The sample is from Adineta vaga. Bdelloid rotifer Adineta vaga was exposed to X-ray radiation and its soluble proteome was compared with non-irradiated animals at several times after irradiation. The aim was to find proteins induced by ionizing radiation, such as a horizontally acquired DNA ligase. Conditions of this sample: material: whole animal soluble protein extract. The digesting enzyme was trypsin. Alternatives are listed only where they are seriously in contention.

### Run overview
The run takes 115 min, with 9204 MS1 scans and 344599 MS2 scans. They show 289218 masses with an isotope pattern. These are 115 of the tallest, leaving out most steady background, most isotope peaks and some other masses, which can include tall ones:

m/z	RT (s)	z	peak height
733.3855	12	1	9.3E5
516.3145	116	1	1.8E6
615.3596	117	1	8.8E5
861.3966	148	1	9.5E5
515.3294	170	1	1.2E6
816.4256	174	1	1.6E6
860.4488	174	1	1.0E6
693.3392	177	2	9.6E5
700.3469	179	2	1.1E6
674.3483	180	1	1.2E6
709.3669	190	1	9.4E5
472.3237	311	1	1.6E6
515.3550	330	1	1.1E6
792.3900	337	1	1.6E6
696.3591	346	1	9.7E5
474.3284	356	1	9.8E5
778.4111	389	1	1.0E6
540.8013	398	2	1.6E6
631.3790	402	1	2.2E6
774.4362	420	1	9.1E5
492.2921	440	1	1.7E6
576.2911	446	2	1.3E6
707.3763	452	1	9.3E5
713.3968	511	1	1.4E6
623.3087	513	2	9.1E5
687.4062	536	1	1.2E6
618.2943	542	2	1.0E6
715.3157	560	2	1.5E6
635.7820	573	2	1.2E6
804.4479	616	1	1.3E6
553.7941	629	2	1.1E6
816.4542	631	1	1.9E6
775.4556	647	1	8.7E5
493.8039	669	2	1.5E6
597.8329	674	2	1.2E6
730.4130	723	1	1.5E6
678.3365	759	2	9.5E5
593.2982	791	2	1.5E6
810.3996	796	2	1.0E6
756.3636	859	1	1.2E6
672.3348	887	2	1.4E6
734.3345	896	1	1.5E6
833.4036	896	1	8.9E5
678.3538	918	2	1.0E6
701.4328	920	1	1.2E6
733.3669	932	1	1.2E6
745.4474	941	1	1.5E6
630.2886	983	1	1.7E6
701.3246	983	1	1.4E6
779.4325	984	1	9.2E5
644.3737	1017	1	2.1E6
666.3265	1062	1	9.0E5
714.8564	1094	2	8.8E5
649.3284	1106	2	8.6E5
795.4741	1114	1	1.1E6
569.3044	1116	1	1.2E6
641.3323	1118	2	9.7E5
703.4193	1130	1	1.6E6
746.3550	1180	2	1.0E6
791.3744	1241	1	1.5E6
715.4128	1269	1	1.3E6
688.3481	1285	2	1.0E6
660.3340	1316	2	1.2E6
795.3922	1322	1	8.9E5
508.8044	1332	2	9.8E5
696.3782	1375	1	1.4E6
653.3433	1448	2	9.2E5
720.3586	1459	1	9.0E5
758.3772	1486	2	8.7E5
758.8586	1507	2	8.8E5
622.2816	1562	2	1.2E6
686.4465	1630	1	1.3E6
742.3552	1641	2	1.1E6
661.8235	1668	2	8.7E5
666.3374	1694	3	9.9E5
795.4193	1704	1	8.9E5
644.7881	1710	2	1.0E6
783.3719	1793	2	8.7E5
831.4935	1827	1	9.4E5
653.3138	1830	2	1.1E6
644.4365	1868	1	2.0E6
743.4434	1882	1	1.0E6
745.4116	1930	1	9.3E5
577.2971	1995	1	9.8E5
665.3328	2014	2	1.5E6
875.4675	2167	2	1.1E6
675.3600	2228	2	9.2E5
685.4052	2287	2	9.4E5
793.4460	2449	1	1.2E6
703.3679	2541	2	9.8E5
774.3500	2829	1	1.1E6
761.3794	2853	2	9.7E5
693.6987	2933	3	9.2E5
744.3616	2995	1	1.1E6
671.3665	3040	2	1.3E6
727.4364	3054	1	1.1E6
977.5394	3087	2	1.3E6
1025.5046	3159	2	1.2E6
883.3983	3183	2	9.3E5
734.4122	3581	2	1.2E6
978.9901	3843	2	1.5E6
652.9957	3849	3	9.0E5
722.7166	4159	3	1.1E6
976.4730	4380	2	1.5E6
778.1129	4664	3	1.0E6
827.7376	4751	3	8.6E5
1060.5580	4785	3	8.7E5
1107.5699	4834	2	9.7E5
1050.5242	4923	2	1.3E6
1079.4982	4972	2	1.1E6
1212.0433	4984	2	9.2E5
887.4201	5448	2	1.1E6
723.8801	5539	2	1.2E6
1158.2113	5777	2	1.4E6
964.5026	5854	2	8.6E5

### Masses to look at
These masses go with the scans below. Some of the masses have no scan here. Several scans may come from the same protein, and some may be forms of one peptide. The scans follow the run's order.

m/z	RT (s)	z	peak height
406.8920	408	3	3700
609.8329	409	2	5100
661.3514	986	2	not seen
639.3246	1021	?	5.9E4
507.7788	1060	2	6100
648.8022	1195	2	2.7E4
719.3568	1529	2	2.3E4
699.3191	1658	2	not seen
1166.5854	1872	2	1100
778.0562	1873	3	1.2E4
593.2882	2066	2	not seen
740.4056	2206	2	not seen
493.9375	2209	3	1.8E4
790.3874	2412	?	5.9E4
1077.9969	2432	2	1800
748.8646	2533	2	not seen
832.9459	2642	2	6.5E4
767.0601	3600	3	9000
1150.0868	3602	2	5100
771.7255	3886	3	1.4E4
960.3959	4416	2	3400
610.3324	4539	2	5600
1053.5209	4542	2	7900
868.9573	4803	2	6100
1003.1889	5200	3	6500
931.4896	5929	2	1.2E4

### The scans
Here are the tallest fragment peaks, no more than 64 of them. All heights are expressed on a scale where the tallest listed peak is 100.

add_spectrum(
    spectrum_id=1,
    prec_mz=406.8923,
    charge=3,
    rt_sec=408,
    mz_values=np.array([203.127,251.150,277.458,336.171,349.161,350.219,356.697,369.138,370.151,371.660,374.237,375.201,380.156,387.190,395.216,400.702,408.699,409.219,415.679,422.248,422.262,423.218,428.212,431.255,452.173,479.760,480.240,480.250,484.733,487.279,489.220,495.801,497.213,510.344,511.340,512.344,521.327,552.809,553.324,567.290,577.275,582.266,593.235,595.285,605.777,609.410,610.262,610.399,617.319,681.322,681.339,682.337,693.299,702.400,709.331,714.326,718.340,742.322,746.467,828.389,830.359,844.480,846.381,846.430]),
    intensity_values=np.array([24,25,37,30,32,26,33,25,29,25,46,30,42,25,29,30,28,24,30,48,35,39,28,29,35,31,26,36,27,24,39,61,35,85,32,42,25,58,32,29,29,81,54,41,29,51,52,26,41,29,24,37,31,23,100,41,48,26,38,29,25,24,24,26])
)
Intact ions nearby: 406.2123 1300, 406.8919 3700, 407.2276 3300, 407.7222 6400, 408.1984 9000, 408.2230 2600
Fragment annotation:
| m/z | ion |
|---|---|
| 510.344 | y4 |
| 609.410 | y5 +V |
| 746.467 | y6 +H |
| 431.255 | y7^2 +D |
| 552.809 | y9^2 +DK |
| 610.262 | b5 |
| 709.331 | b6 +V |
| 846.381 | b7 +H |
| 480.240 | b8^2 +L |
| 844.480 | y7-NH3 |
| 422.248 | y7-H2O^2 |
| 593.235 | b5-NH3 |
| 828.389 | b7-H2O |
| 582.266 | a5 |
| 350.219 | int VHL |
| 487.279 | int HVHL |
| 489.220 | int DHVH |
Possible peptides:
- NDKDHVHLLK - 99%
Protein: Phosphatidylinositol 3-kinase regulatory subunit alpha (EDS130_LOCUS2165, A0A813P864, Adineta ricciae)

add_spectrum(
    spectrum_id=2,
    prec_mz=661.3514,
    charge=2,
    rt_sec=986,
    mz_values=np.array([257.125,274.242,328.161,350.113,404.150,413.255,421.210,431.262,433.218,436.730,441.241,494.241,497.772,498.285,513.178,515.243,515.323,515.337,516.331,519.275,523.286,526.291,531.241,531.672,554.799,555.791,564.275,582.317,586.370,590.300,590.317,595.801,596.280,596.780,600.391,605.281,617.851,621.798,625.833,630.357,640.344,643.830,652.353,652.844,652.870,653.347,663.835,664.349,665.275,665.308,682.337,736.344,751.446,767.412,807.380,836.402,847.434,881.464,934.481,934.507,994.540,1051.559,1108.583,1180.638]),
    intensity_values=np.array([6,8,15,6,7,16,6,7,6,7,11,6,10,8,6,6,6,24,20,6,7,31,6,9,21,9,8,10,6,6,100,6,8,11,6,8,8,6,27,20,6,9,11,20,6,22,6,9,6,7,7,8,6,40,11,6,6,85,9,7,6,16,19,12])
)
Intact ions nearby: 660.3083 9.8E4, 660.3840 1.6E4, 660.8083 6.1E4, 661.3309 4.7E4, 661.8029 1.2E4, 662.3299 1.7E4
Fragment annotation:
| m/z | ion |
|---|---|
| 515.337 | y4 |
| 630.357 | y5 +D |
| 767.412 | y6 +H |
| 881.464 | y7 +N |
| 994.540 | y8 +I |
| 497.772 | y8^2 |
| 1051.559 | y9 +G |
| 526.291 | y9^2 |
| 1108.583 | y10 +G |
| 554.799 | y10^2 |
| 590.317 | y11^2 +A |
| 625.833 | y12^2 +A |
| 328.161 | b5 |
| 441.241 | b6 +I |
| 807.380 | b9 +NHD |
| 652.353 | p-H2O^2 |
| 652.844 | p-NH3^2 |
| 257.125 | int AAGG |
| 653.347 | p-NH3^2 isotope |
Possible peptides:
- AAAGGINHDQLVR - 99%
Protein: Mitochondrial-processing peptidase subunit beta (IZO911_LOCUS26743, A0A814U3L7, Adineta steineri)

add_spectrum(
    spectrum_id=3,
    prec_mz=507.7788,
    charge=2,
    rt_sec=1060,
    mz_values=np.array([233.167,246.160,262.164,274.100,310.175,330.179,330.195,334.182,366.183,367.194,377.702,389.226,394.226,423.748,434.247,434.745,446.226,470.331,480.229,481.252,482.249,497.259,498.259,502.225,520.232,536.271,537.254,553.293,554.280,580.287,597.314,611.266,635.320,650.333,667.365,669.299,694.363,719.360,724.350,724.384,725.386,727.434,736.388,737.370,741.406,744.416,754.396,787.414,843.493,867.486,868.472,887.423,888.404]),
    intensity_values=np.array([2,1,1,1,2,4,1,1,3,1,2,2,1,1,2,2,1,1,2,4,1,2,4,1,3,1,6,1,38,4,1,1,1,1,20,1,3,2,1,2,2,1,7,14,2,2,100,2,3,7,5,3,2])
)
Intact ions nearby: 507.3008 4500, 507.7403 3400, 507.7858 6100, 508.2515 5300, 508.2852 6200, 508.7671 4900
Fragment annotation:
| m/z | ion |
|---|---|
| 246.160 | y2 +AR |
| 497.259 | y4 +NH |
| 554.280 | y5 +G |
| 667.365 | y6 +L |
| 334.182 | y6^2 |
| 754.396 | y7 +S |
| 377.702 | y7^2 |
| 867.486 | y8 +I |
| 434.247 | y8^2 |
| 480.229 | y4-NH3 |
| 537.254 | y5-NH3 |
| 650.333 | y6-NH3 |
| 736.388 | y7-H2O |
| 737.370 | y7-NH3 |
| 330.179 | b3-H2O |
| 233.167 | a2 |
Possible peptides:
- FISLGNHAR - 99%
Protein: Dynein axonemal assembly factor 10 (XAT740_LOCUS6093, A0A813WZW5, Adineta ricciae)

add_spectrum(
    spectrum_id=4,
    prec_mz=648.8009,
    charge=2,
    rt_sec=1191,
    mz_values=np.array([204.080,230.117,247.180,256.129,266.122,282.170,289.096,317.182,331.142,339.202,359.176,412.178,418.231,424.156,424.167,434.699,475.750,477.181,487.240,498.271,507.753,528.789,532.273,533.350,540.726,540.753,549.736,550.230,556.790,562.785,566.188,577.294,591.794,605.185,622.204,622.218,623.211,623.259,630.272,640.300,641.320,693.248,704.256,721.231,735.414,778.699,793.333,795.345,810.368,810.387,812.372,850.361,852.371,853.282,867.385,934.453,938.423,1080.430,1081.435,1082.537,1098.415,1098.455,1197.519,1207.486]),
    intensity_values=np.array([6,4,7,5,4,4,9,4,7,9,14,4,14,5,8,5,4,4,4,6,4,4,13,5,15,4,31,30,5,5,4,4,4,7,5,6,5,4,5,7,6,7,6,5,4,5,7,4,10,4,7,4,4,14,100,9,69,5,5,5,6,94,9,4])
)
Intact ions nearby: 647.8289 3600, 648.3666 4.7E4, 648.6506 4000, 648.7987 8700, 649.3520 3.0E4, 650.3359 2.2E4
Fragment annotation:
| m/z | ion |
|---|---|
| 418.231 | y4 |
| 532.273 | y5 +N |
| 810.368 | y7 +YD |
| 867.385 | y8 +G |
| 938.423 | y9 +A |
| 1098.455 | y10 +C[Carbamidomethyl] |
| 549.736 | y10^2 |
| 1197.519 | y11 +V |
| 359.176 | b3 +VVC[Carbamidomethyl] |
| 487.240 | b5 +AG |
| 630.272 | y6-NH3 |
| 793.333 | y7-NH3 |
| 850.361 | y8-NH3 |
| 1081.435 | y10-NH3 |
| 540.726 | y10-H2O^2 |
| 289.096 | int C[Carbamidomethyl]AG |
| 331.142 | int VC[Carbamidomethyl]A |
Possible peptides:
- VVC[Carbamidomethyl]AGYDNGDVK - 99%
Protein: Dynein axonemal assembly factor 10 (XAT740_LOCUS6093, A0A813WZW5, Adineta ricciae)

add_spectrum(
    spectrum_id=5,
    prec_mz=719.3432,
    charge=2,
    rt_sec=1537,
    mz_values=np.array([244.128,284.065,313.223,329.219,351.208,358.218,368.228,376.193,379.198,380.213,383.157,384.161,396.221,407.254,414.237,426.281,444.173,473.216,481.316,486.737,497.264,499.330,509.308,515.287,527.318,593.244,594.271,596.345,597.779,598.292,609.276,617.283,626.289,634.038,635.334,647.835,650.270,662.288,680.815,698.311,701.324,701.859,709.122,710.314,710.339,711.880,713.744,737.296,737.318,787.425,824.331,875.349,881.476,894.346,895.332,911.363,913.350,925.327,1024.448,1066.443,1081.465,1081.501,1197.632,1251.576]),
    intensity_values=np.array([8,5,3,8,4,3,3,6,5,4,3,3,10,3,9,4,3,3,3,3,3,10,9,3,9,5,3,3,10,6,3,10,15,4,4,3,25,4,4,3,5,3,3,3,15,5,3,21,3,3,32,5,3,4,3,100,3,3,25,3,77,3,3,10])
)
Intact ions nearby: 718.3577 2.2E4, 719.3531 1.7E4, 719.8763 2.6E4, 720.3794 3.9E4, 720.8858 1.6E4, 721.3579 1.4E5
Fragment annotation:
| m/z | ion |
|---|---|
| 376.193 | y3 +SNR |
| 593.244 | y5 +GC[Carbamidomethyl] |
| 650.270 | y6 +G |
| 737.296 | y7 +S |
| 824.331 | y8 +S |
| 911.363 | y9 +S |
| 1024.448 | y10 +I |
| 1081.465 | y11 +G |
| 597.779 | y12^2 +I |
| 1251.576 | y13 +G |
| 626.289 | y13^2 |
| 244.128 | b3 +SVG |
| 414.237 | b5 +IG |
| 527.318 | b6 +I |
| 894.346 | y9-NH3 |
| 617.283 | y13-H2O^2 |
| 396.221 | b5-H2O |
| 509.308 | b6-H2O |
| 596.345 | b7-H2O |
| 710.339 | p-H2O^2 |
Possible peptides:
- SVGIGISSSGGC[Carbamidomethyl]SNR - 99%
Protein: Secreted protein (EDS130_LOCUS10594, A0A814JNK6, Adineta ricciae)

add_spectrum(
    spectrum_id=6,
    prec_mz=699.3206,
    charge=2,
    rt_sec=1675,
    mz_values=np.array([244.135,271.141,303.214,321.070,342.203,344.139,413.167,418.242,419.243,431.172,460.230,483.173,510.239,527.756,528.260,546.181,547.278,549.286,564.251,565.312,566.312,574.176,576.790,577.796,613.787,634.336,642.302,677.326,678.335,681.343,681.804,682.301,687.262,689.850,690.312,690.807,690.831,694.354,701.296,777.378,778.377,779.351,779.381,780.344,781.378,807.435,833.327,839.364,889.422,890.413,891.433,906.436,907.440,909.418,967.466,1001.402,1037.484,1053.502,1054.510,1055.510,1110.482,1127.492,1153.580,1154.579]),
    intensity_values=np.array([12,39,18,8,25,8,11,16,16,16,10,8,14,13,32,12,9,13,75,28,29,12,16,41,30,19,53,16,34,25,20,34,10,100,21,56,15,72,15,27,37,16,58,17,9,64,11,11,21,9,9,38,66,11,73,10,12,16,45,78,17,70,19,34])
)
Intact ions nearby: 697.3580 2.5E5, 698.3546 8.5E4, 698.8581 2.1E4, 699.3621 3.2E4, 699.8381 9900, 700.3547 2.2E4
Fragment annotation:
| m/z | ion |
|---|---|
| 303.214 | y2 +RK |
| 418.242 | y3 +D |
| 565.312 | y4 +F |
| 694.354 | y5 +E |
| 807.435 | y6 +L |
| 967.466 | y7 +C[Carbamidomethyl] |
| 1127.492 | y8 +C[Carbamidomethyl] |
| 564.251 | y8^2 |
| 613.787 | y9^2 +V |
| 642.302 | y10^2 +G |
| 271.141 | b3 +NGV |
| 431.172 | b4 +C[Carbamidomethyl] |
| 833.327 | b7 +C[Carbamidomethyl]LE |
| 677.326 | y5-NH3 |
| 1110.482 | y8-NH3 |
| 413.167 | b4-H2O |
| 574.176 | b5-NH3 |
| 687.262 | b6-NH3 |
| 690.312 | p-H2O^2 |
| 690.807 | p-NH3^2 |
Possible peptides:
- NGVC[Carbamidomethyl]C[Carbamidomethyl]LEFDRK - 99%
Protein: Dynein axonemal assembly factor 10 (XAT740_LOCUS6093, A0A813WZW5, Adineta ricciae)

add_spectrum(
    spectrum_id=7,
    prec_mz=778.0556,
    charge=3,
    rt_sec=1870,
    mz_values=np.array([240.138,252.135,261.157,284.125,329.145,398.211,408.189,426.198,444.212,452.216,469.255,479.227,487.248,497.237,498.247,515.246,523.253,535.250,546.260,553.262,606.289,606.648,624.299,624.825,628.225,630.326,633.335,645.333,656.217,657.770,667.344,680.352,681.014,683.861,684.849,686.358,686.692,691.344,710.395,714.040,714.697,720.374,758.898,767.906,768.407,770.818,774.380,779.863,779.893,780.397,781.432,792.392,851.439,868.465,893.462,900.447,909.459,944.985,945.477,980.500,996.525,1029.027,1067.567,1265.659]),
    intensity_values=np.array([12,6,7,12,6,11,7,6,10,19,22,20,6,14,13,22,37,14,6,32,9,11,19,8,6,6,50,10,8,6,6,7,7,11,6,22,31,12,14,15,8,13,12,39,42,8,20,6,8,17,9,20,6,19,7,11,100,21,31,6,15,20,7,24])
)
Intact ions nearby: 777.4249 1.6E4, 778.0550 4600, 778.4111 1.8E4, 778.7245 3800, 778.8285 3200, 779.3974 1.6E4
Fragment annotation:
| m/z | ion |
|---|---|
| 261.157 | y2 +NK |
| 398.211 | y3 +H |
| 469.255 | y4 +A |
| 710.395 | y6 +QL |
| 781.432 | y7 +A |
| 868.465 | y8 +S |
| 996.525 | y9 +Q |
| 1067.567 | y10 +A |
| 1265.659 | y12 +PT |
| 633.335 | y12^2 |
| 683.861 | y13^2 +T |
| 767.906 | y15^2 +PA |
| 909.459 | y18^2 +PAD |
| 944.985 | y19^2 +A |
| 980.500 | y20^2 +A |
| 1029.027 | y21^2 +P |
| 686.358 | y21^3 |
| 444.212 | b5 |
| 515.246 | b6 +A |
| 851.439 | y8-NH3 |
| 624.825 | y12-NH3^2 |
| 758.898 | y15-H2O^2 |
| 900.447 | y18-H2O^2 |
| 426.198 | b5-H2O |
| 497.237 | b6-H2O |
| 284.125 | int PAD |
| 452.216 | int PADPA |
| 523.253 | int PAAPAD |
| 553.262 | int PADPAT |
| 686.692 | y21^3 isotope |
| 768.407 | y15^2 isotope |
Possible peptides:
- SSTPAAPADPATPTAQSAQLAHNK - 99%
Protein: Small ribosomal subunit protein mS40 (OKA104_LOCUS31083, A0A819QE52, Adineta steineri)

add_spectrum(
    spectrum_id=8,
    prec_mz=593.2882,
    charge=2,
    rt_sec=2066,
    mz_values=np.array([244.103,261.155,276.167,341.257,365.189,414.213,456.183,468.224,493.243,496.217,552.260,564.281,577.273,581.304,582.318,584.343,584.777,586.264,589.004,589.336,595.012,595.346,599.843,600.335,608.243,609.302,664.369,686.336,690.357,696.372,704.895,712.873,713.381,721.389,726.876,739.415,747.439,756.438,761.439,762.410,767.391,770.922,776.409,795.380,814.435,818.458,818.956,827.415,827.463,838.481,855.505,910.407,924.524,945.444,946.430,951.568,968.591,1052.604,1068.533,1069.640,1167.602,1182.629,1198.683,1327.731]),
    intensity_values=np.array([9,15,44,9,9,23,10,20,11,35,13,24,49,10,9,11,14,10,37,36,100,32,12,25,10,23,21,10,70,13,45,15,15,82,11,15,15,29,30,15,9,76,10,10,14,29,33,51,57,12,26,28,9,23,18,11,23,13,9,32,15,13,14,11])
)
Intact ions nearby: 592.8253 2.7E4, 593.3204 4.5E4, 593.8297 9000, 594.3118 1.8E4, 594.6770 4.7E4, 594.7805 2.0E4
Fragment annotation:
| m/z | ion |
|---|---|
| 276.167 | y2 +TR |
| 577.273 | y4 +WD |
| 690.357 | y5 +I |
| 827.415 | y6 +H |
| 414.213 | y6^2 |
| 496.217 | b5 |
| 609.302 | b6 +I |
| 795.380 | b7 +W |
| 910.407 | b8 +D |
| 468.224 | a5 |
| 581.304 | a6 |
| 584.777 | p-NH3^2 |
| 552.260 | int HIWD |
Possible peptides:
- DGSVHIWDTR - 99%
Protein: Dynein axonemal assembly factor 10 (XAT740_LOCUS6093, A0A813WZW5, Adineta ricciae)

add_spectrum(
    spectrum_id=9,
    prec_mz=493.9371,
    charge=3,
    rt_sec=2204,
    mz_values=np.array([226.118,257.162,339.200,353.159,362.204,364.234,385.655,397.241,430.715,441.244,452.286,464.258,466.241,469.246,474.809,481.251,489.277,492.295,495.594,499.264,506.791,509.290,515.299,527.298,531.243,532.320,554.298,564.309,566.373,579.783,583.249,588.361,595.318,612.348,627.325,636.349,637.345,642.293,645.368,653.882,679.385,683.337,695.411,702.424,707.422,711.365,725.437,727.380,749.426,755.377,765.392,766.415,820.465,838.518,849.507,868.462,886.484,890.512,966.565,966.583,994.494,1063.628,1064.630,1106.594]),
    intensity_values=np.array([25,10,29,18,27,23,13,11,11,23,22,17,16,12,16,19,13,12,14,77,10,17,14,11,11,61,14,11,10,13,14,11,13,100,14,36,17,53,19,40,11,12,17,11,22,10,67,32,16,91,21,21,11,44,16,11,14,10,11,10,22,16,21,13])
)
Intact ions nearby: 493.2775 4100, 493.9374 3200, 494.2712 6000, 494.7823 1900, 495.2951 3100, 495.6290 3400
Fragment annotation:
| m/z | ion |
|---|---|
| 362.204 | y3 +SQK |
| 499.264 | y4 +H |
| 612.348 | y5 +L |
| 725.437 | y6 +I |
| 838.518 | y7 +I |
| 1063.628 | y9 +PQ |
| 532.320 | y9^2 |
| 653.882 | y11^2 +DK |
| 642.293 | b5 |
| 755.377 | b6 +I |
| 868.462 | b7 +I |
| 257.162 | y2-H2O |
| 481.251 | y4-H2O |
| 595.318 | y5-NH3 |
| 707.422 | y6-H2O |
| 645.368 | y11-NH3^2 |
| 727.380 | a6 |
| 226.118 | int PQ |
| 353.159 | int HSQ |
| 364.234 | int ILH |
| 452.286 | int PQII |
| 466.241 | int LHSQ |
| 1064.630 | y9 isotope |
Possible peptides:
- [Acetyl]-MDKPQIILHSQK - 99%
Protein: Dynein axonemal assembly factor 10 (XAT740_LOCUS6093, A0A813WZW5, Adineta ricciae)

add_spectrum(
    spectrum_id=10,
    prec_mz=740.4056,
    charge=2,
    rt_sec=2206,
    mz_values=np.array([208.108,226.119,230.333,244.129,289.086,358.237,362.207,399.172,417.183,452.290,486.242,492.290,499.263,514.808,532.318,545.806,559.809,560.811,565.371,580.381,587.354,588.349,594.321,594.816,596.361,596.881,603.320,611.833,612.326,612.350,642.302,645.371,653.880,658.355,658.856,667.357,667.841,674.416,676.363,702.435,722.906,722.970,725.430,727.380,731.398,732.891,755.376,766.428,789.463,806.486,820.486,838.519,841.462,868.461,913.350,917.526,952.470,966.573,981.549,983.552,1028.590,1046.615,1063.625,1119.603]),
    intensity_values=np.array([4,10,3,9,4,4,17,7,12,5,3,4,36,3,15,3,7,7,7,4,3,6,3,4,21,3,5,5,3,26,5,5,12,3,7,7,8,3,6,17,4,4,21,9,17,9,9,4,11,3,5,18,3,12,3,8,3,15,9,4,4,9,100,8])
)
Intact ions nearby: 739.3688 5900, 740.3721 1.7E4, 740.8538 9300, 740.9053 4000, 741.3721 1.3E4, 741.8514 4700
Same neutral mass as scan 9, at another charge and at about the same time. Shared peaks include that scan's y3, y4, y5, y6, y7, y9, y9^2 and y11^2.
Fragment annotation:
| m/z | ion |
|---|---|
| 362.207 | y3 +SQK |
| 499.263 | y4 +H |
| 612.350 | y5 +L |
| 725.430 | y6 +I |
| 838.519 | y7 +I |
| 966.573 | y8 +Q |
| 1063.625 | y9 +P |
| 532.318 | y9^2 |
| 596.361 | y10^2 +K |
| 653.880 | y11^2 +D |
| 289.086 | b2 +[Acetyl]-MD |
| 417.183 | b3 +K |
| 642.302 | b5 +PQ |
| 755.376 | b6 +I |
| 868.461 | b7 +I |
| 981.549 | b8 +L |
| 559.809 | b9^2 +H |
| 603.320 | b10^2 +S |
| 667.357 | b11^2 +Q |
| 1046.615 | y9-NH3 |
| 587.354 | y10-H2O^2 |
| 645.371 | y11-NH3^2 |
| 399.172 | b3-H2O |
| 594.321 | b10-H2O^2 |
| 594.816 | b10-NH3^2 |
| 658.355 | b11-H2O^2 |
| 727.380 | a6 |
| 731.398 | p-H2O^2 |
| 226.119 | int PQ |
| 244.129 | int DK |
| 452.290 | int PQII |
| 565.371 | int PQIIL |
| 702.435 | int PQIILH |
Possible peptides:
- [Acetyl]-MDKPQIILHSQK - 99%
Protein: Dynein axonemal assembly factor 10 (XAT740_LOCUS6093, A0A813WZW5, Adineta ricciae)

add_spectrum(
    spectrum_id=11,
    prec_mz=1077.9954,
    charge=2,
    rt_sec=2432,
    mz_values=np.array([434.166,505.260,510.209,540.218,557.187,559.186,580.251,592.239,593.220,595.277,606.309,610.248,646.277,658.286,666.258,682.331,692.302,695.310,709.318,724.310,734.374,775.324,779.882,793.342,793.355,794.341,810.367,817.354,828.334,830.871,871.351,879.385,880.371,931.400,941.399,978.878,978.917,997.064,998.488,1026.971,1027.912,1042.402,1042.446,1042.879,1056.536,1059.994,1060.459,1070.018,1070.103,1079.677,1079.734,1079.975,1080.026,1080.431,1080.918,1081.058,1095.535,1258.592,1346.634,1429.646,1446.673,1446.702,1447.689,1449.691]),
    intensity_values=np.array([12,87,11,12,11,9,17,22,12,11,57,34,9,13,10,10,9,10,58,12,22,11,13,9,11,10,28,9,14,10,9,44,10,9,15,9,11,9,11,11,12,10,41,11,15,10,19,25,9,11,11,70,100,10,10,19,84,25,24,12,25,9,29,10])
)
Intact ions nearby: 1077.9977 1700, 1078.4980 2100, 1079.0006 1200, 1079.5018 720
Fragment annotation:
| m/z | ion |
|---|---|
| 505.260 | y5 |
| 606.309 | y6 +T |
| 734.374 | y7 +Q |
| 998.488 | y9 +TY |
| 1095.535 | y10 +P |
| 1258.592 | y11 +Y |
| 1446.673 | y13 +TS |
| 610.248 | b6 |
| 709.318 | b7 +V |
| 810.367 | b8 +T |
| 1060.459 | b10 +SY |
| 1429.646 | y13-NH3 |
| 434.166 | b4-H2O |
| 592.239 | b6-H2O |
| 593.220 | b6-NH3 |
| 692.302 | b7-NH3 |
| 793.342 | b8-NH3 |
| 879.385 | b9-H2O |
| 880.371 | b9-NH3 |
| 1042.446 | b10-H2O |
Possible peptides:
- NSSYSAVTSYPTYQTPSSSK - 90%
Protein: Protein kinase domain-containing protein (EDS130_LOCUS22959, A0A814T7E3, Adineta ricciae)

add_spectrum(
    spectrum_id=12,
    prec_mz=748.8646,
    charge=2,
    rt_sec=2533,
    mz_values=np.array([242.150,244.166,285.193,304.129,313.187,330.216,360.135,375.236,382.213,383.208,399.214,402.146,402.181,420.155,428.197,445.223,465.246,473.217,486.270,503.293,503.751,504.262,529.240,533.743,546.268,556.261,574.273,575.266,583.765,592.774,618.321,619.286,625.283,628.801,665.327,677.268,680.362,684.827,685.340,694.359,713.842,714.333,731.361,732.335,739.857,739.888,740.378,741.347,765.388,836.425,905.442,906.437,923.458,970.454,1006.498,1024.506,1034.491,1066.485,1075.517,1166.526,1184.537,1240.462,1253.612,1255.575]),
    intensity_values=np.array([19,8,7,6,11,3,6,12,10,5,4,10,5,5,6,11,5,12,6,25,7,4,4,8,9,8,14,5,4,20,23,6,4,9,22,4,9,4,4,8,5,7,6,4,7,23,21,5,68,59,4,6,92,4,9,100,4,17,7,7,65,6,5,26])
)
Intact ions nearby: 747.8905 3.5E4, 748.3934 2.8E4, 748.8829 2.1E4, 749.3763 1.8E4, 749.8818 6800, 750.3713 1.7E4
Fragment annotation:
| m/z | ion |
|---|---|
| 375.236 | y3 +TVR |
| 503.293 | y4 +Q |
| 618.321 | y5 +D |
| 765.388 | y6 +F |
| 836.425 | y7 +A |
| 923.458 | y8 +S |
| 1024.506 | y9 +T |
| 1184.537 | y10 +C[Carbamidomethyl] |
| 592.774 | y10^2 |
| 1255.575 | y11 +A |
| 684.827 | y12^2 +L |
| 242.150 | b3 +AGL |
| 313.187 | b4 +A |
| 473.217 | b5 +C[Carbamidomethyl] |
| 732.335 | b8 +TSA |
| 486.270 | y4-NH3 |
| 905.442 | y8-H2O |
| 906.437 | y8-NH3 |
| 1006.498 | y9-H2O |
| 503.751 | y9-H2O^2 |
| 1166.526 | y10-H2O |
| 583.765 | y10-H2O^2 |
| 619.286 | y11-H2O^2 |
| 556.261 | b6-H2O |
| 285.193 | a4 |
| 445.223 | a5 |
| 739.857 | p-H2O^2 |
| 402.181 | int GLAC[Carbamidomethyl] |
| 420.155 | int AC[Carbamidomethyl]TS |
Possible peptides:
- AGLAC[Carbamidomethyl]TSAFDQTVR - 99%
Protein: Dynein axonemal assembly factor 10 (XAT740_LOCUS6093, A0A813WZW5, Adineta ricciae)

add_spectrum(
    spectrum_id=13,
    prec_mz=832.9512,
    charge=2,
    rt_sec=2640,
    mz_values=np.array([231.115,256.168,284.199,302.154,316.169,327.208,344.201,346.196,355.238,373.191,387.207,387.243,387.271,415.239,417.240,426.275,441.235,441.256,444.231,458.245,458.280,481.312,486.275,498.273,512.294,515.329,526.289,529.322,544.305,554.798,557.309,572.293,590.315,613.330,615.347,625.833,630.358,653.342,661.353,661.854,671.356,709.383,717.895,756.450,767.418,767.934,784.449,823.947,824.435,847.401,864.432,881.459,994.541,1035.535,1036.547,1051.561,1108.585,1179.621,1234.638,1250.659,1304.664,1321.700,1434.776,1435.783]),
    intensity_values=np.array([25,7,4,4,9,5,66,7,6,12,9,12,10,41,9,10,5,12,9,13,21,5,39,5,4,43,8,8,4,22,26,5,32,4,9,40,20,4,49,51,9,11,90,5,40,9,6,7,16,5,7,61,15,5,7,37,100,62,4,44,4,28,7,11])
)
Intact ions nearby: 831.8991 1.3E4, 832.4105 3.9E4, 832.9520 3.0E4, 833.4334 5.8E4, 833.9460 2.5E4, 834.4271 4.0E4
Against scan 2, this peptide measures about 343.20 Da heavier. Recurring here: that scan's y7, y8, y9, y9^2, y10, y10^2, y11^2 and y12^2. Moved by the same mass: scan 2's b5 to 671.356 (b8 here), b6 to 784.449 (b9 here).
Fragment annotation:
| m/z | ion |
|---|---|
| 387.271 | y3 +LVR |
| 515.329 | y4 +Q |
| 630.358 | y5 +D |
| 767.418 | y6 +H |
| 881.459 | y7 +N |
| 994.541 | y8 +I |
| 1051.561 | y9 +G |
| 526.289 | y9^2 |
| 1108.585 | y10 +G |
| 554.798 | y10^2 |
| 1179.621 | y11 +A |
| 590.315 | y11^2 |
| 1250.659 | y12 +A |
| 625.833 | y12^2 |
| 1321.700 | y13 +A |
| 661.353 | y13^2 |
| 1434.776 | y14 +L |
| 717.895 | y14^2 |
| 231.115 | b2 +MV |
| 344.201 | b3 +L |
| 415.239 | b4 +A |
| 486.275 | b5 +A |
| 557.309 | b6 +A |
| 671.356 | b8 +GG |
| 784.449 | b9 +I |
| 1035.535 | b11 +NH |
| 613.330 | y5-NH3 |
| 864.432 | y7-NH3 |
| 1304.664 | y13-NH3 |
| 709.383 | y14-NH3^2 |
| 653.342 | b8-H2O |
| 387.243 | a4 |
| 458.280 | a5 |
| 823.947 | p-H2O^2 |
| 824.435 | p-NH3^2 |
| 256.168 | int LAA |
| 284.199 | int VLA |
| 661.854 | y13^2 isotope |
| 1435.783 | y14 isotope |
Possible peptides:
- MVLAAAGGINHDQLVR - 99%
Protein: Mitochondrial-processing peptidase subunit beta (IZO911_LOCUS26743, A0A814U3L7, Adineta steineri)

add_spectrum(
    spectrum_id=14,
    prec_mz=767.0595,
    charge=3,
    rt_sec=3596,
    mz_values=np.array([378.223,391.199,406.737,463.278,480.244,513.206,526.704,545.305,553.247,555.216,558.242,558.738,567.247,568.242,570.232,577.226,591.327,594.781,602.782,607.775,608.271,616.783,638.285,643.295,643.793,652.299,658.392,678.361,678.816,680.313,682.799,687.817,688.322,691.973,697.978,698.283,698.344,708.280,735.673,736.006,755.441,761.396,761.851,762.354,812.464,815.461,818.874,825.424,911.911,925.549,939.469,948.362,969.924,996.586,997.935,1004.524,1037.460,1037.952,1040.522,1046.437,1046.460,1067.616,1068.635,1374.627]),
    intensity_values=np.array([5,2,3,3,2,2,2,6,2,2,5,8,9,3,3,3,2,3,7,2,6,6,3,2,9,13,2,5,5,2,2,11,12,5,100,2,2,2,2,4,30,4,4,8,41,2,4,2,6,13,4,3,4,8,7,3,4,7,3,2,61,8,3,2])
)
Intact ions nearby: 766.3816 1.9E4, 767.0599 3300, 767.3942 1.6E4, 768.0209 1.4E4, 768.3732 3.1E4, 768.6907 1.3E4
Fragment annotation:
| m/z | ion |
|---|---|
| 545.305 | y4 |
| 658.392 | y5 +I |
| 755.441 | y6 +P |
| 378.223 | y6^2 |
| 812.464 | y7 +G |
| 406.737 | y7^2 |
| 925.549 | y8 +L |
| 463.278 | y8^2 |
| 996.586 | y9 +A |
| 1067.616 | y10 +A |
| 1004.524 | y18^2 |
| 391.199 | b3 +QYV |
| 567.247 | b9^2 |
| 616.783 | b10^2 +V |
| 652.299 | b11^2 +A |
| 1374.627 | b12 +A |
| 687.817 | b12^2 |
| 948.362 | b7-NH3 |
| 558.242 | b9-H2O^2 |
| 558.738 | b9-NH3^2 |
| 607.775 | b10-H2O^2 |
| 608.271 | b10-NH3^2 |
| 643.295 | b11-H2O^2 |
| 678.816 | b12-H2O^2 |
| 688.322 | b12^2 isotope |
Possible peptides:
- QYVYNHC[Carbamidomethyl]PAVAALGPIEQLR - 99%
Protein: Mitochondrial-processing peptidase subunit beta (IZO911_LOCUS26743, A0A814U3L7, Adineta steineri)

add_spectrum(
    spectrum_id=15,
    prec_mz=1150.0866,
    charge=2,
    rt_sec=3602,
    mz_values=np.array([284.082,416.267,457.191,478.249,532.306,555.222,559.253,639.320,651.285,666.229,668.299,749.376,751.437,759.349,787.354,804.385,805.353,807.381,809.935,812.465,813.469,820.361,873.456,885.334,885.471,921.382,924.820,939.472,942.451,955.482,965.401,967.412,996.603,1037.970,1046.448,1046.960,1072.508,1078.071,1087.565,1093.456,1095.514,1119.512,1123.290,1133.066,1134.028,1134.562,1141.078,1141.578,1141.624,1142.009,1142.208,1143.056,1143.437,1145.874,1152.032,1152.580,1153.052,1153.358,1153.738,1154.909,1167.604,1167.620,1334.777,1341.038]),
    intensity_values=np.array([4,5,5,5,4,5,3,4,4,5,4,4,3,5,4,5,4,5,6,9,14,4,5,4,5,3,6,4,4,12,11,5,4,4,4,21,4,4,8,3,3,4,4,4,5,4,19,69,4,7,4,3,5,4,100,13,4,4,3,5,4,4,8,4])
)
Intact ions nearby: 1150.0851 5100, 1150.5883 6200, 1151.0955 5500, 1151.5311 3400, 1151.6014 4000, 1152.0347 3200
Fragment annotation:
| m/z | ion |
|---|---|
| 416.267 | y3 +QLR |
| 812.465 | y7 |
| 1334.777 | y13 |
| 873.456 | y16^2 +NHC[Carbamidomethyl] |
| 668.299 | b5 |
| 805.353 | b6 +H |
| 965.401 | b7 +C[Carbamidomethyl] |
| 942.451 | b17^2 |
| 651.285 | b5-NH3 |
| 787.354 | b6-H2O |
| 1141.078 | p-H2O^2 |
| 1141.578 | p-NH3^2 |
Possible peptides:
- QYVYNHC[Carbamidomethyl]PAIAAVGPIEQLR - 50%
- QYVYNHC[Carbamidomethyl]PAVAALGPIEQLR - 10%
- none of these - 40%

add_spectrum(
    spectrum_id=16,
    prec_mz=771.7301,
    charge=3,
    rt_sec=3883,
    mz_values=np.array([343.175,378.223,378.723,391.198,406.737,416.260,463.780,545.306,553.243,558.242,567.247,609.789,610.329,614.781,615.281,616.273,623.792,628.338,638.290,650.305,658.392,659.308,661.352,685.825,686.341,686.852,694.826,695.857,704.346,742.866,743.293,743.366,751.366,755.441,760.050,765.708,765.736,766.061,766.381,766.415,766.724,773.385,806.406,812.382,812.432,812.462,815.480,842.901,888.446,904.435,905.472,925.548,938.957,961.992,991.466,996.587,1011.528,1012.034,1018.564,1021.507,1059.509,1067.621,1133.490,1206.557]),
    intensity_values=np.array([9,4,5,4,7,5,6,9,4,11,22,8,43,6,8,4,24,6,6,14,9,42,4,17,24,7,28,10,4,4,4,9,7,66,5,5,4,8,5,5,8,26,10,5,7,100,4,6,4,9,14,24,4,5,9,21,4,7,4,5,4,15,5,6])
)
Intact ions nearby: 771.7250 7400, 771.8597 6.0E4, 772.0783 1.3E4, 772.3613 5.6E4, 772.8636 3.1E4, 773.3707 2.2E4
Relative to scan 14, the neutral mass is about 14.01 Da heavier. The peaks in common include scan 14's y5, y6, y6^2, y7, y7^2, y8, y9 and y10. Shifted by that mass, divided by the ion's charge: that scan's b10^2 to 623.792, b11^2 to 659.308, b12^2 to 694.826, y18^2 to 1011.528.
Fragment annotation:
| m/z | ion |
|---|---|
| 416.260 | y3 +QLR |
| 545.306 | y4 +E |
| 658.392 | y5 +I |
| 755.441 | y6 +P |
| 378.223 | y6^2 |
| 812.462 | y7 +G |
| 406.737 | y7^2 |
| 925.548 | y8 +L |
| 996.587 | y9 +A |
| 1067.621 | y10 +A |
| 961.992 | y17^2 |
| 1011.528 | y18^2 +V |
| 391.198 | b3 +QYV |
| 623.792 | b10^2 |
| 659.308 | b11^2 +A |
| 694.826 | b12^2 +A |
| 751.366 | b13^2 +L |
| 614.781 | b10-H2O^2 |
| 615.281 | b10-NH3^2 |
| 685.825 | b12-H2O^2 |
| 765.736 | p-H2O^3 |
| 766.061 | p-NH3^3 |
| 1012.034 | y18^2 isotope |
Possible peptides:
- QYVYNHC[Propionamide]PAVAALGPIEQLR - 65%
- none of these - 35%
Protein: Mitochondrial-processing peptidase subunit beta (IZO911_LOCUS26743, A0A814U3L7, Adineta steineri), if the peptide is right

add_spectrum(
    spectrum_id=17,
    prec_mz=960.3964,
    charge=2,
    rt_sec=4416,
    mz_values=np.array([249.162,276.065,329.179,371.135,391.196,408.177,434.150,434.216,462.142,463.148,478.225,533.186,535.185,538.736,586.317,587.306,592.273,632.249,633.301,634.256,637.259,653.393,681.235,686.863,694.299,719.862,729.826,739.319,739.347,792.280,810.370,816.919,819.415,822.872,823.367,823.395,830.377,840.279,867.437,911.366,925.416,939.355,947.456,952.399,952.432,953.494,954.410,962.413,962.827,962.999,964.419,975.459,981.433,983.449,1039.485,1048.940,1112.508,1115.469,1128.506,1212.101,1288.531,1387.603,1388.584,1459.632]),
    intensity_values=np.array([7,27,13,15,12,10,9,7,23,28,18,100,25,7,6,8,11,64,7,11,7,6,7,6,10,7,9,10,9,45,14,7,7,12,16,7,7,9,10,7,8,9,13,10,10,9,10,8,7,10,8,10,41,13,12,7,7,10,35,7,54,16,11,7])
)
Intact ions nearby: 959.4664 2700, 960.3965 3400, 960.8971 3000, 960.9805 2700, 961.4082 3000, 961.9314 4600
Fragment annotation:
| m/z | ion |
|---|---|
| 391.196 | y3 +SER |
| 478.225 | y4 +S |
| 592.273 | y5 +N |
| 739.347 | y6 +F |
| 810.370 | y7 +A |
| 981.433 | y9 +GN |
| 1128.506 | y10 +F |
| 1288.531 | y11 +C[Carbamidomethyl] |
| 1387.603 | y12 +V |
| 694.299 | y12^2 |
| 729.826 | y13^2 +A |
| 822.872 | y14^2 +W |
| 276.065 | b2 +DC[Carbamidomethyl] |
| 462.142 | b3 +W |
| 533.186 | b4 +A |
| 632.249 | b5 +V |
| 792.280 | b6 +C[Carbamidomethyl] |
| 939.355 | b7 +F |
| 964.419 | y9-NH3 |
| 434.150 | a3 |
| 823.367 | y14^2 isotope |
Possible peptides:
- DC[Carbamidomethyl]WAVC[Carbamidomethyl]FGNAFNSSER - 99%
Protein: Dynein axonemal assembly factor 10 (XAT740_LOCUS6093, A0A813WZW5, Adineta ricciae)

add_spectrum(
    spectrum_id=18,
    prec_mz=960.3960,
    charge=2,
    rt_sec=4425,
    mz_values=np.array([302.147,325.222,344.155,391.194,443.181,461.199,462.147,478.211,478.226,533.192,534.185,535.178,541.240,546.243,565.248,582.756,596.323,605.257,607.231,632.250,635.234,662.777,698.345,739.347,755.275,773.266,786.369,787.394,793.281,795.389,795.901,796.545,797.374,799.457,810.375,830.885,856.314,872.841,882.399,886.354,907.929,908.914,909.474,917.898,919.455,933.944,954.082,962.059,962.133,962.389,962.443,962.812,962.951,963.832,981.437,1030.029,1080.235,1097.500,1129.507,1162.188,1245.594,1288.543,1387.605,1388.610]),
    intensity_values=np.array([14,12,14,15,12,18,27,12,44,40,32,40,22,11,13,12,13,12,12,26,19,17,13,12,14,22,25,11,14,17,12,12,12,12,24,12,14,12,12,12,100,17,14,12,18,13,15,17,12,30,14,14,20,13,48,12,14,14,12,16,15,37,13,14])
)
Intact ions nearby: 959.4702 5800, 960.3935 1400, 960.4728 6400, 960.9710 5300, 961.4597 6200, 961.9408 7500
Same precursor as scan 17 and at about the same time. Shared peaks include that scan's b5, y3, y4, y6, y7, y9, y11 and y12.
Fragment annotation:
| m/z | ion |
|---|---|
| 391.194 | y3 +SER |
| 478.226 | y4 +S |
| 739.347 | y6 +FN |
| 810.375 | y7 +A |
| 981.437 | y9 +GN |
| 1288.543 | y11 +C[Carbamidomethyl]F |
| 1387.605 | y12 +V |
| 462.147 | b3 +DC[Carbamidomethyl]W |
| 632.250 | b5 +AV |
| 461.199 | y4-NH3 |
| 478.211 | int AVC[Carbamidomethyl]F |
| 1388.610 | y12 isotope |
Possible peptides:
- DC[Carbamidomethyl]WAVC[Carbamidomethyl]FGNAFNSSER - 99%
Protein: Dynein axonemal assembly factor 10 (XAT740_LOCUS6093, A0A813WZW5, Adineta ricciae)

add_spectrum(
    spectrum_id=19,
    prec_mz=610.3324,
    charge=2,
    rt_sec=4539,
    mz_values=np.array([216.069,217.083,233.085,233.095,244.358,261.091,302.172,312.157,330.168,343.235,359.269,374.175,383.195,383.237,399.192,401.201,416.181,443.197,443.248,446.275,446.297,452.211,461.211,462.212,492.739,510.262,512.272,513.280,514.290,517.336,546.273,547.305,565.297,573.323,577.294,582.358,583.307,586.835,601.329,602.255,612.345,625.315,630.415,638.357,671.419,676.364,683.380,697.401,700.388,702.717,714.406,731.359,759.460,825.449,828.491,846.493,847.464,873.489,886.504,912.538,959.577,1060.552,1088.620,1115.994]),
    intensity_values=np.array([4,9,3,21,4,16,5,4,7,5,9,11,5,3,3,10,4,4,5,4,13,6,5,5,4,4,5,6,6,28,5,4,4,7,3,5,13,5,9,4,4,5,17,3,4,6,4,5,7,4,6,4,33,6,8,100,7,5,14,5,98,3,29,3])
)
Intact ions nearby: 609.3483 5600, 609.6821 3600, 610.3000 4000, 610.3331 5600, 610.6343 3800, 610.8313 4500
Fragment annotation:
| m/z | ion |
|---|---|
| 359.269 | y3 +LVK |
| 446.297 | y4 +S |
| 517.336 | y5 +A |
| 630.415 | y6 +L |
| 759.460 | y7 +E |
| 846.493 | y8 +S |
| 959.577 | y9 +L |
| 1088.620 | y10 +E |
| 261.091 | b2 +ME |
| 374.175 | b3 +L |
| 461.211 | b4 +S |
| 443.197 | b4-H2O |
| 233.095 | a2 |
| 601.329 | p-H2O^2 |
| 217.083 | int SE |
| 312.157 | int ELS-H2O |
| 330.168 | int ELS |
| 401.201 | int SELA |
| 443.248 | int LSEL |
Possible peptides:
- MELSELASLVK - 99%
Protein: Phosphatidylinositol 3-kinase regulatory subunit alpha (EDS130_LOCUS2165, A0A813P864, Adineta ricciae)

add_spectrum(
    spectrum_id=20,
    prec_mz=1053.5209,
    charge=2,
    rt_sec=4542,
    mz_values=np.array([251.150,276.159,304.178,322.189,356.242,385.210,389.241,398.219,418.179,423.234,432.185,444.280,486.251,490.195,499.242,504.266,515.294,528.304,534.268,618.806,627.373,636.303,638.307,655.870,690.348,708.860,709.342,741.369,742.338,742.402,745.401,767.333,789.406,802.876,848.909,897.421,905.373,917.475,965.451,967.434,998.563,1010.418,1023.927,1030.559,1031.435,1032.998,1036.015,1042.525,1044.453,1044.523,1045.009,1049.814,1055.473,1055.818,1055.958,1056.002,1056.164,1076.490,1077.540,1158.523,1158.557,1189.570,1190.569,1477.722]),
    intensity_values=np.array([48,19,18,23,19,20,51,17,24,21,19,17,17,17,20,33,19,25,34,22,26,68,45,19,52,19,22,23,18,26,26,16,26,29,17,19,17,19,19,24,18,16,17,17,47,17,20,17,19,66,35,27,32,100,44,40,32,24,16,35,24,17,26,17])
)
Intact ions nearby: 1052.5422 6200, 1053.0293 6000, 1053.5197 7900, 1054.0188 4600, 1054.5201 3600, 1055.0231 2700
Fragment annotation:
| m/z | ion |
|---|---|
| 276.159 | y2 +EK |
| 389.241 | y3 +L |
| 504.266 | y4 +D |
| 690.348 | y5 +W |
| 789.406 | y6 +V |
| 917.475 | y7 +Q |
| 1030.559 | y8 +I |
| 251.150 | b2 +HL |
| 322.189 | b3 +A |
| 423.234 | b4 +T |
| 741.369 | b7 +GNF |
| 1076.490 | b10 +DGY |
| 1189.570 | b11 +I |
| 708.860 | b13^2 +QV |
| 486.251 | y4-H2O |
| 304.178 | b3-H2O |
| 1044.523 | p-H2O^2 |
| 1045.009 | p-NH3^2 |
Possible peptides:
- HLATGNFDGYIQVWDLEK - 99%
Protein: Dynein axonemal assembly factor 10 (XAT740_LOCUS6093, A0A813WZW5, Adineta ricciae)

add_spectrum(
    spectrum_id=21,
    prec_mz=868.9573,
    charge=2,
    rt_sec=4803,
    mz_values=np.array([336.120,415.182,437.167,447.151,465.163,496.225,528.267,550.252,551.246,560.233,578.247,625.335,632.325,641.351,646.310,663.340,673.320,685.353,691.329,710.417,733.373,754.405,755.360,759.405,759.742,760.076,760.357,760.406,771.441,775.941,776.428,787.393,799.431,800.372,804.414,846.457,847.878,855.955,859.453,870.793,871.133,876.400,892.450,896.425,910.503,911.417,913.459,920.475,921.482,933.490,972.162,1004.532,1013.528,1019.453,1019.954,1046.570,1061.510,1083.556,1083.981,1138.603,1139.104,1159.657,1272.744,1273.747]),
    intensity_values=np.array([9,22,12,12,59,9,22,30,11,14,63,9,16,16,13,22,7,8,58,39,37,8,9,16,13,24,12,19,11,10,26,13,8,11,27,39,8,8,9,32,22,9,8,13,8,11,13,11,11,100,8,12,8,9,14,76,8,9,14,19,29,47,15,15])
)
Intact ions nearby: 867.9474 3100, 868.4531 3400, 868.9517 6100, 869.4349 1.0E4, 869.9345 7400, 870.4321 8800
Fragment annotation:
| m/z | ion |
|---|---|
| 632.325 | y5 |
| 733.373 | y6 +T |
| 846.457 | y7 +L |
| 933.490 | y8 +S |
| 1046.570 | y9 +L |
| 1159.657 | y10 +L |
| 1272.744 | y11 +I |
| 336.120 | b3 +YDG |
| 465.163 | b4 +E |
| 578.247 | b5 +I |
| 691.329 | b6 +L |
| 804.414 | b7 +L |
| 1004.532 | b9 +SL |
| 447.151 | b4-H2O |
| 560.233 | b5-H2O |
| 673.320 | b6-H2O |
| 437.167 | a4 |
| 550.252 | a5 |
| 663.340 | a6 |
| 415.182 | int DGEI |
| 1273.747 | y11 isotope |
Possible peptides:
- YDGEILLSLTDEQLK - 99%
Protein: Phosphatidylinositol 3-kinase regulatory subunit alpha (EDS130_LOCUS2165, A0A813P864, Adineta ricciae)

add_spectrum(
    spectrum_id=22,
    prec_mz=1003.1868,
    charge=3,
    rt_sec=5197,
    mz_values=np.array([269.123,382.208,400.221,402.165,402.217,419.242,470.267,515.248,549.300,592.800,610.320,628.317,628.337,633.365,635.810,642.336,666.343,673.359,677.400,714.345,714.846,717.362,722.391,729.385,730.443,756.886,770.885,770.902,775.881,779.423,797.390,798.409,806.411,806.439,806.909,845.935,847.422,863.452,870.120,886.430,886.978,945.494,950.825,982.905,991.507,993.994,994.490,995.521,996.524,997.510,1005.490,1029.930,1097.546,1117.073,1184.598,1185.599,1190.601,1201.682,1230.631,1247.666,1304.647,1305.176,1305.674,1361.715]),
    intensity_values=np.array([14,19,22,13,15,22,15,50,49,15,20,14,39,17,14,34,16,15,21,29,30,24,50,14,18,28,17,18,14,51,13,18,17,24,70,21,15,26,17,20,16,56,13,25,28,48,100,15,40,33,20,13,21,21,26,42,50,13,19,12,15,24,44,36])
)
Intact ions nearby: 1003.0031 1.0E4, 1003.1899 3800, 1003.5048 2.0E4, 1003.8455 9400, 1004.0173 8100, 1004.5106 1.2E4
Fragment annotation: nothing assigned
Possible peptides: unknown

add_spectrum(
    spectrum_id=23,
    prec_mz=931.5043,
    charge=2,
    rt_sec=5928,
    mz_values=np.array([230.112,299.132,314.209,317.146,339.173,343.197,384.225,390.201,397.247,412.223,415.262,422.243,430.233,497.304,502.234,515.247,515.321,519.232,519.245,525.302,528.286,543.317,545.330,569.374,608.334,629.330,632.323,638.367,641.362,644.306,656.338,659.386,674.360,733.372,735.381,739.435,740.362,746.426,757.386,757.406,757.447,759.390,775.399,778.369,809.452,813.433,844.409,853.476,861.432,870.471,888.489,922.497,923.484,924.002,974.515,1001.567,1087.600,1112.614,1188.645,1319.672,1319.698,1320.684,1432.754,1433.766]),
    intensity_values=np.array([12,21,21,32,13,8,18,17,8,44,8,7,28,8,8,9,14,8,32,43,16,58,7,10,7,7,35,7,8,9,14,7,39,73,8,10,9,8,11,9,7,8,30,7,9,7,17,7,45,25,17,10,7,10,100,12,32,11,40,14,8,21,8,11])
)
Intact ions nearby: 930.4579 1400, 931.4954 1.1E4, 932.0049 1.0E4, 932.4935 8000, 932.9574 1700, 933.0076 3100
Fragment annotation:
| m/z | ion |
|---|---|
| 390.201 | y3 +DQK |
| 519.245 | y4 +Q[Deamidated] |
| 632.323 | y5 +I |
| 733.372 | y6 +T |
| 861.432 | y7 +Q |
| 974.515 | y8 +L |
| 1087.600 | y9 +I |
| 1188.645 | y10 +T |
| 1319.698 | y11 +M |
| 1432.754 | y12 +L |
| 230.112 | b2 +TQ |
| 317.146 | b3 +S |
| 430.233 | b4 +L |
| 543.317 | b5 +L |
| 674.360 | b6 +M |
| 775.399 | b7 +T |
| 888.489 | b8 +I |
| 1001.567 | b9 +L |
| 844.409 | y7-NH3 |
| 299.132 | b3-H2O |
| 412.223 | b4-H2O |
| 525.302 | b5-H2O |
| 656.338 | b6-H2O |
| 757.386 | b7-H2O |
| 870.471 | b8-H2O |
| 1112.614 | b10-NH3 |
| 515.321 | a5 |
| 922.497 | p-H2O^2 |
| 314.209 | int SLL |
| 343.197 | int LQT |
| 1433.766 | y12 isotope |
Possible peptides:
- TQSLLMTILQTIQ[Deamidated]DQK - 95%
Protein: Small ribosomal subunit protein mS40 (OKA104_LOCUS31083, A0A819QE52, Adineta steineri)

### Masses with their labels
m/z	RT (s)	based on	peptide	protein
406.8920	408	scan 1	NDKDHVHLLK	Phosphatidylinositol 3-kinase regulatory subunit alpha (A0A813P864)
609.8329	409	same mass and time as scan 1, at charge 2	NDKDHVHLLK	Phosphatidylinositol 3-kinase regulatory subunit alpha (A0A813P864)
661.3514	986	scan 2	AAAGGINHDQLVR	Mitochondrial-processing peptidase subunit beta (A0A814U3L7)
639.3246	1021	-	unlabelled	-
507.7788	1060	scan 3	FISLGNHAR	Dynein axonemal assembly factor 10 (A0A813WZW5)
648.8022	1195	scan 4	VVC[Carbamidomethyl]AGYDNGDVK	Dynein axonemal assembly factor 10 (A0A813WZW5)
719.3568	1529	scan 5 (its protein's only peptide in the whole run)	SVGIGISSSGGC[Carbamidomethyl]SNR	Secreted protein (A0A814JNK6) (rests on one peptide)
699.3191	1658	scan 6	NGVC[Carbamidomethyl]C[Carbamidomethyl]LEFDRK	Dynein axonemal assembly factor 10 (A0A813WZW5)
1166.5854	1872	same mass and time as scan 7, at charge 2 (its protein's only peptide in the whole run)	SSTPAAPADPATPTAQSAQLAHNK	Small ribosomal subunit protein mS40 (A0A819QE52) (rests on one peptide)
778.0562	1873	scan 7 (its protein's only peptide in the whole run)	SSTPAAPADPATPTAQSAQLAHNK	Small ribosomal subunit protein mS40 (A0A819QE52) (rests on one peptide)
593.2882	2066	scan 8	DGSVHIWDTR	Dynein axonemal assembly factor 10 (A0A813WZW5)
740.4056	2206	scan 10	[Acetyl]-MDKPQIILHSQK	Dynein axonemal assembly factor 10 (A0A813WZW5)
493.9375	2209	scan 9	[Acetyl]-MDKPQIILHSQK	Dynein axonemal assembly factor 10 (A0A813WZW5)
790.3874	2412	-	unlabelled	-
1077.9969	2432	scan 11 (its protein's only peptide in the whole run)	NSSYSAVTSYPTYQTPSSSK	Protein kinase domain-containing protein (A0A814T7E3) (rests on one peptide)
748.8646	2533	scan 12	AGLAC[Carbamidomethyl]TSAFDQTVR	Dynein axonemal assembly factor 10 (A0A813WZW5)
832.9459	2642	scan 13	MVLAAAGGINHDQLVR	Mitochondrial-processing peptidase subunit beta (A0A814U3L7)
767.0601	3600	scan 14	QYVYNHC[Carbamidomethyl]PAVAALGPIEQLR	Mitochondrial-processing peptidase subunit beta (A0A814U3L7)
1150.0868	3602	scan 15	QYVYNHC[Carbamidomethyl]PAIAAVGPIEQLR (only a guess)	-
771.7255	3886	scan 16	QYVYNHC[Propionamide]PAVAALGPIEQLR (uncertain)	Mitochondrial-processing peptidase subunit beta (A0A814U3L7), if the peptide is right
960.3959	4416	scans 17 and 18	DC[Carbamidomethyl]WAVC[Carbamidomethyl]FGNAFNSSER	Dynein axonemal assembly factor 10 (A0A813WZW5)
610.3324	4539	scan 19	MELSELASLVK	Phosphatidylinositol 3-kinase regulatory subunit alpha (A0A813P864)
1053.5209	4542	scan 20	HLATGNFDGYIQVWDLEK	Dynein axonemal assembly factor 10 (A0A813WZW5)
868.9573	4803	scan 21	YDGEILLSLTDEQLK	Phosphatidylinositol 3-kinase regulatory subunit alpha (A0A813P864)
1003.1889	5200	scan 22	unlabelled	-
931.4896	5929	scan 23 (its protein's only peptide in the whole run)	TQSLLMTILQTIQ[Deamidated]DQK	Small ribosomal subunit protein mS40 (A0A819QE52) (rests on one peptide)

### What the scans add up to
- Scans 1, 19 and 21: 3 peptides of Phosphatidylinositol 3-kinase regulatory subunit alpha (EDS130_LOCUS2165, A0A813P864, Adineta ricciae). These scans cover residues 120-134, 312-322 and 430-439 of its 890 residues.
- Scans 2, 13 and 14: 3 peptides of Mitochondrial-processing peptidase subunit beta (IZO911_LOCUS26743, A0A814U3L7, Adineta steineri). These scans cover residues 225-240 and 442-461 of its 475 residues. Scan 16 may belong here too.
- Scans 3, 4, 6, 8, 9, 10, 12, 17, 18 and 20: 8 peptides of Dynein axonemal assembly factor 10 (XAT740_LOCUS6093, A0A813WZW5, Adineta ricciae). These scans cover residues 1-12, 30-38, 80-97, 136-145, 164-191, 208-218 and 332-345 of its 355 residues.
- Scans 7 and 23: 2 peptides of Small ribosomal subunit protein mS40 (OKA104_LOCUS31083, A0A819QE52, Adineta steineri). These scans cover residues 33-56 and 208-223 of its 240 residues.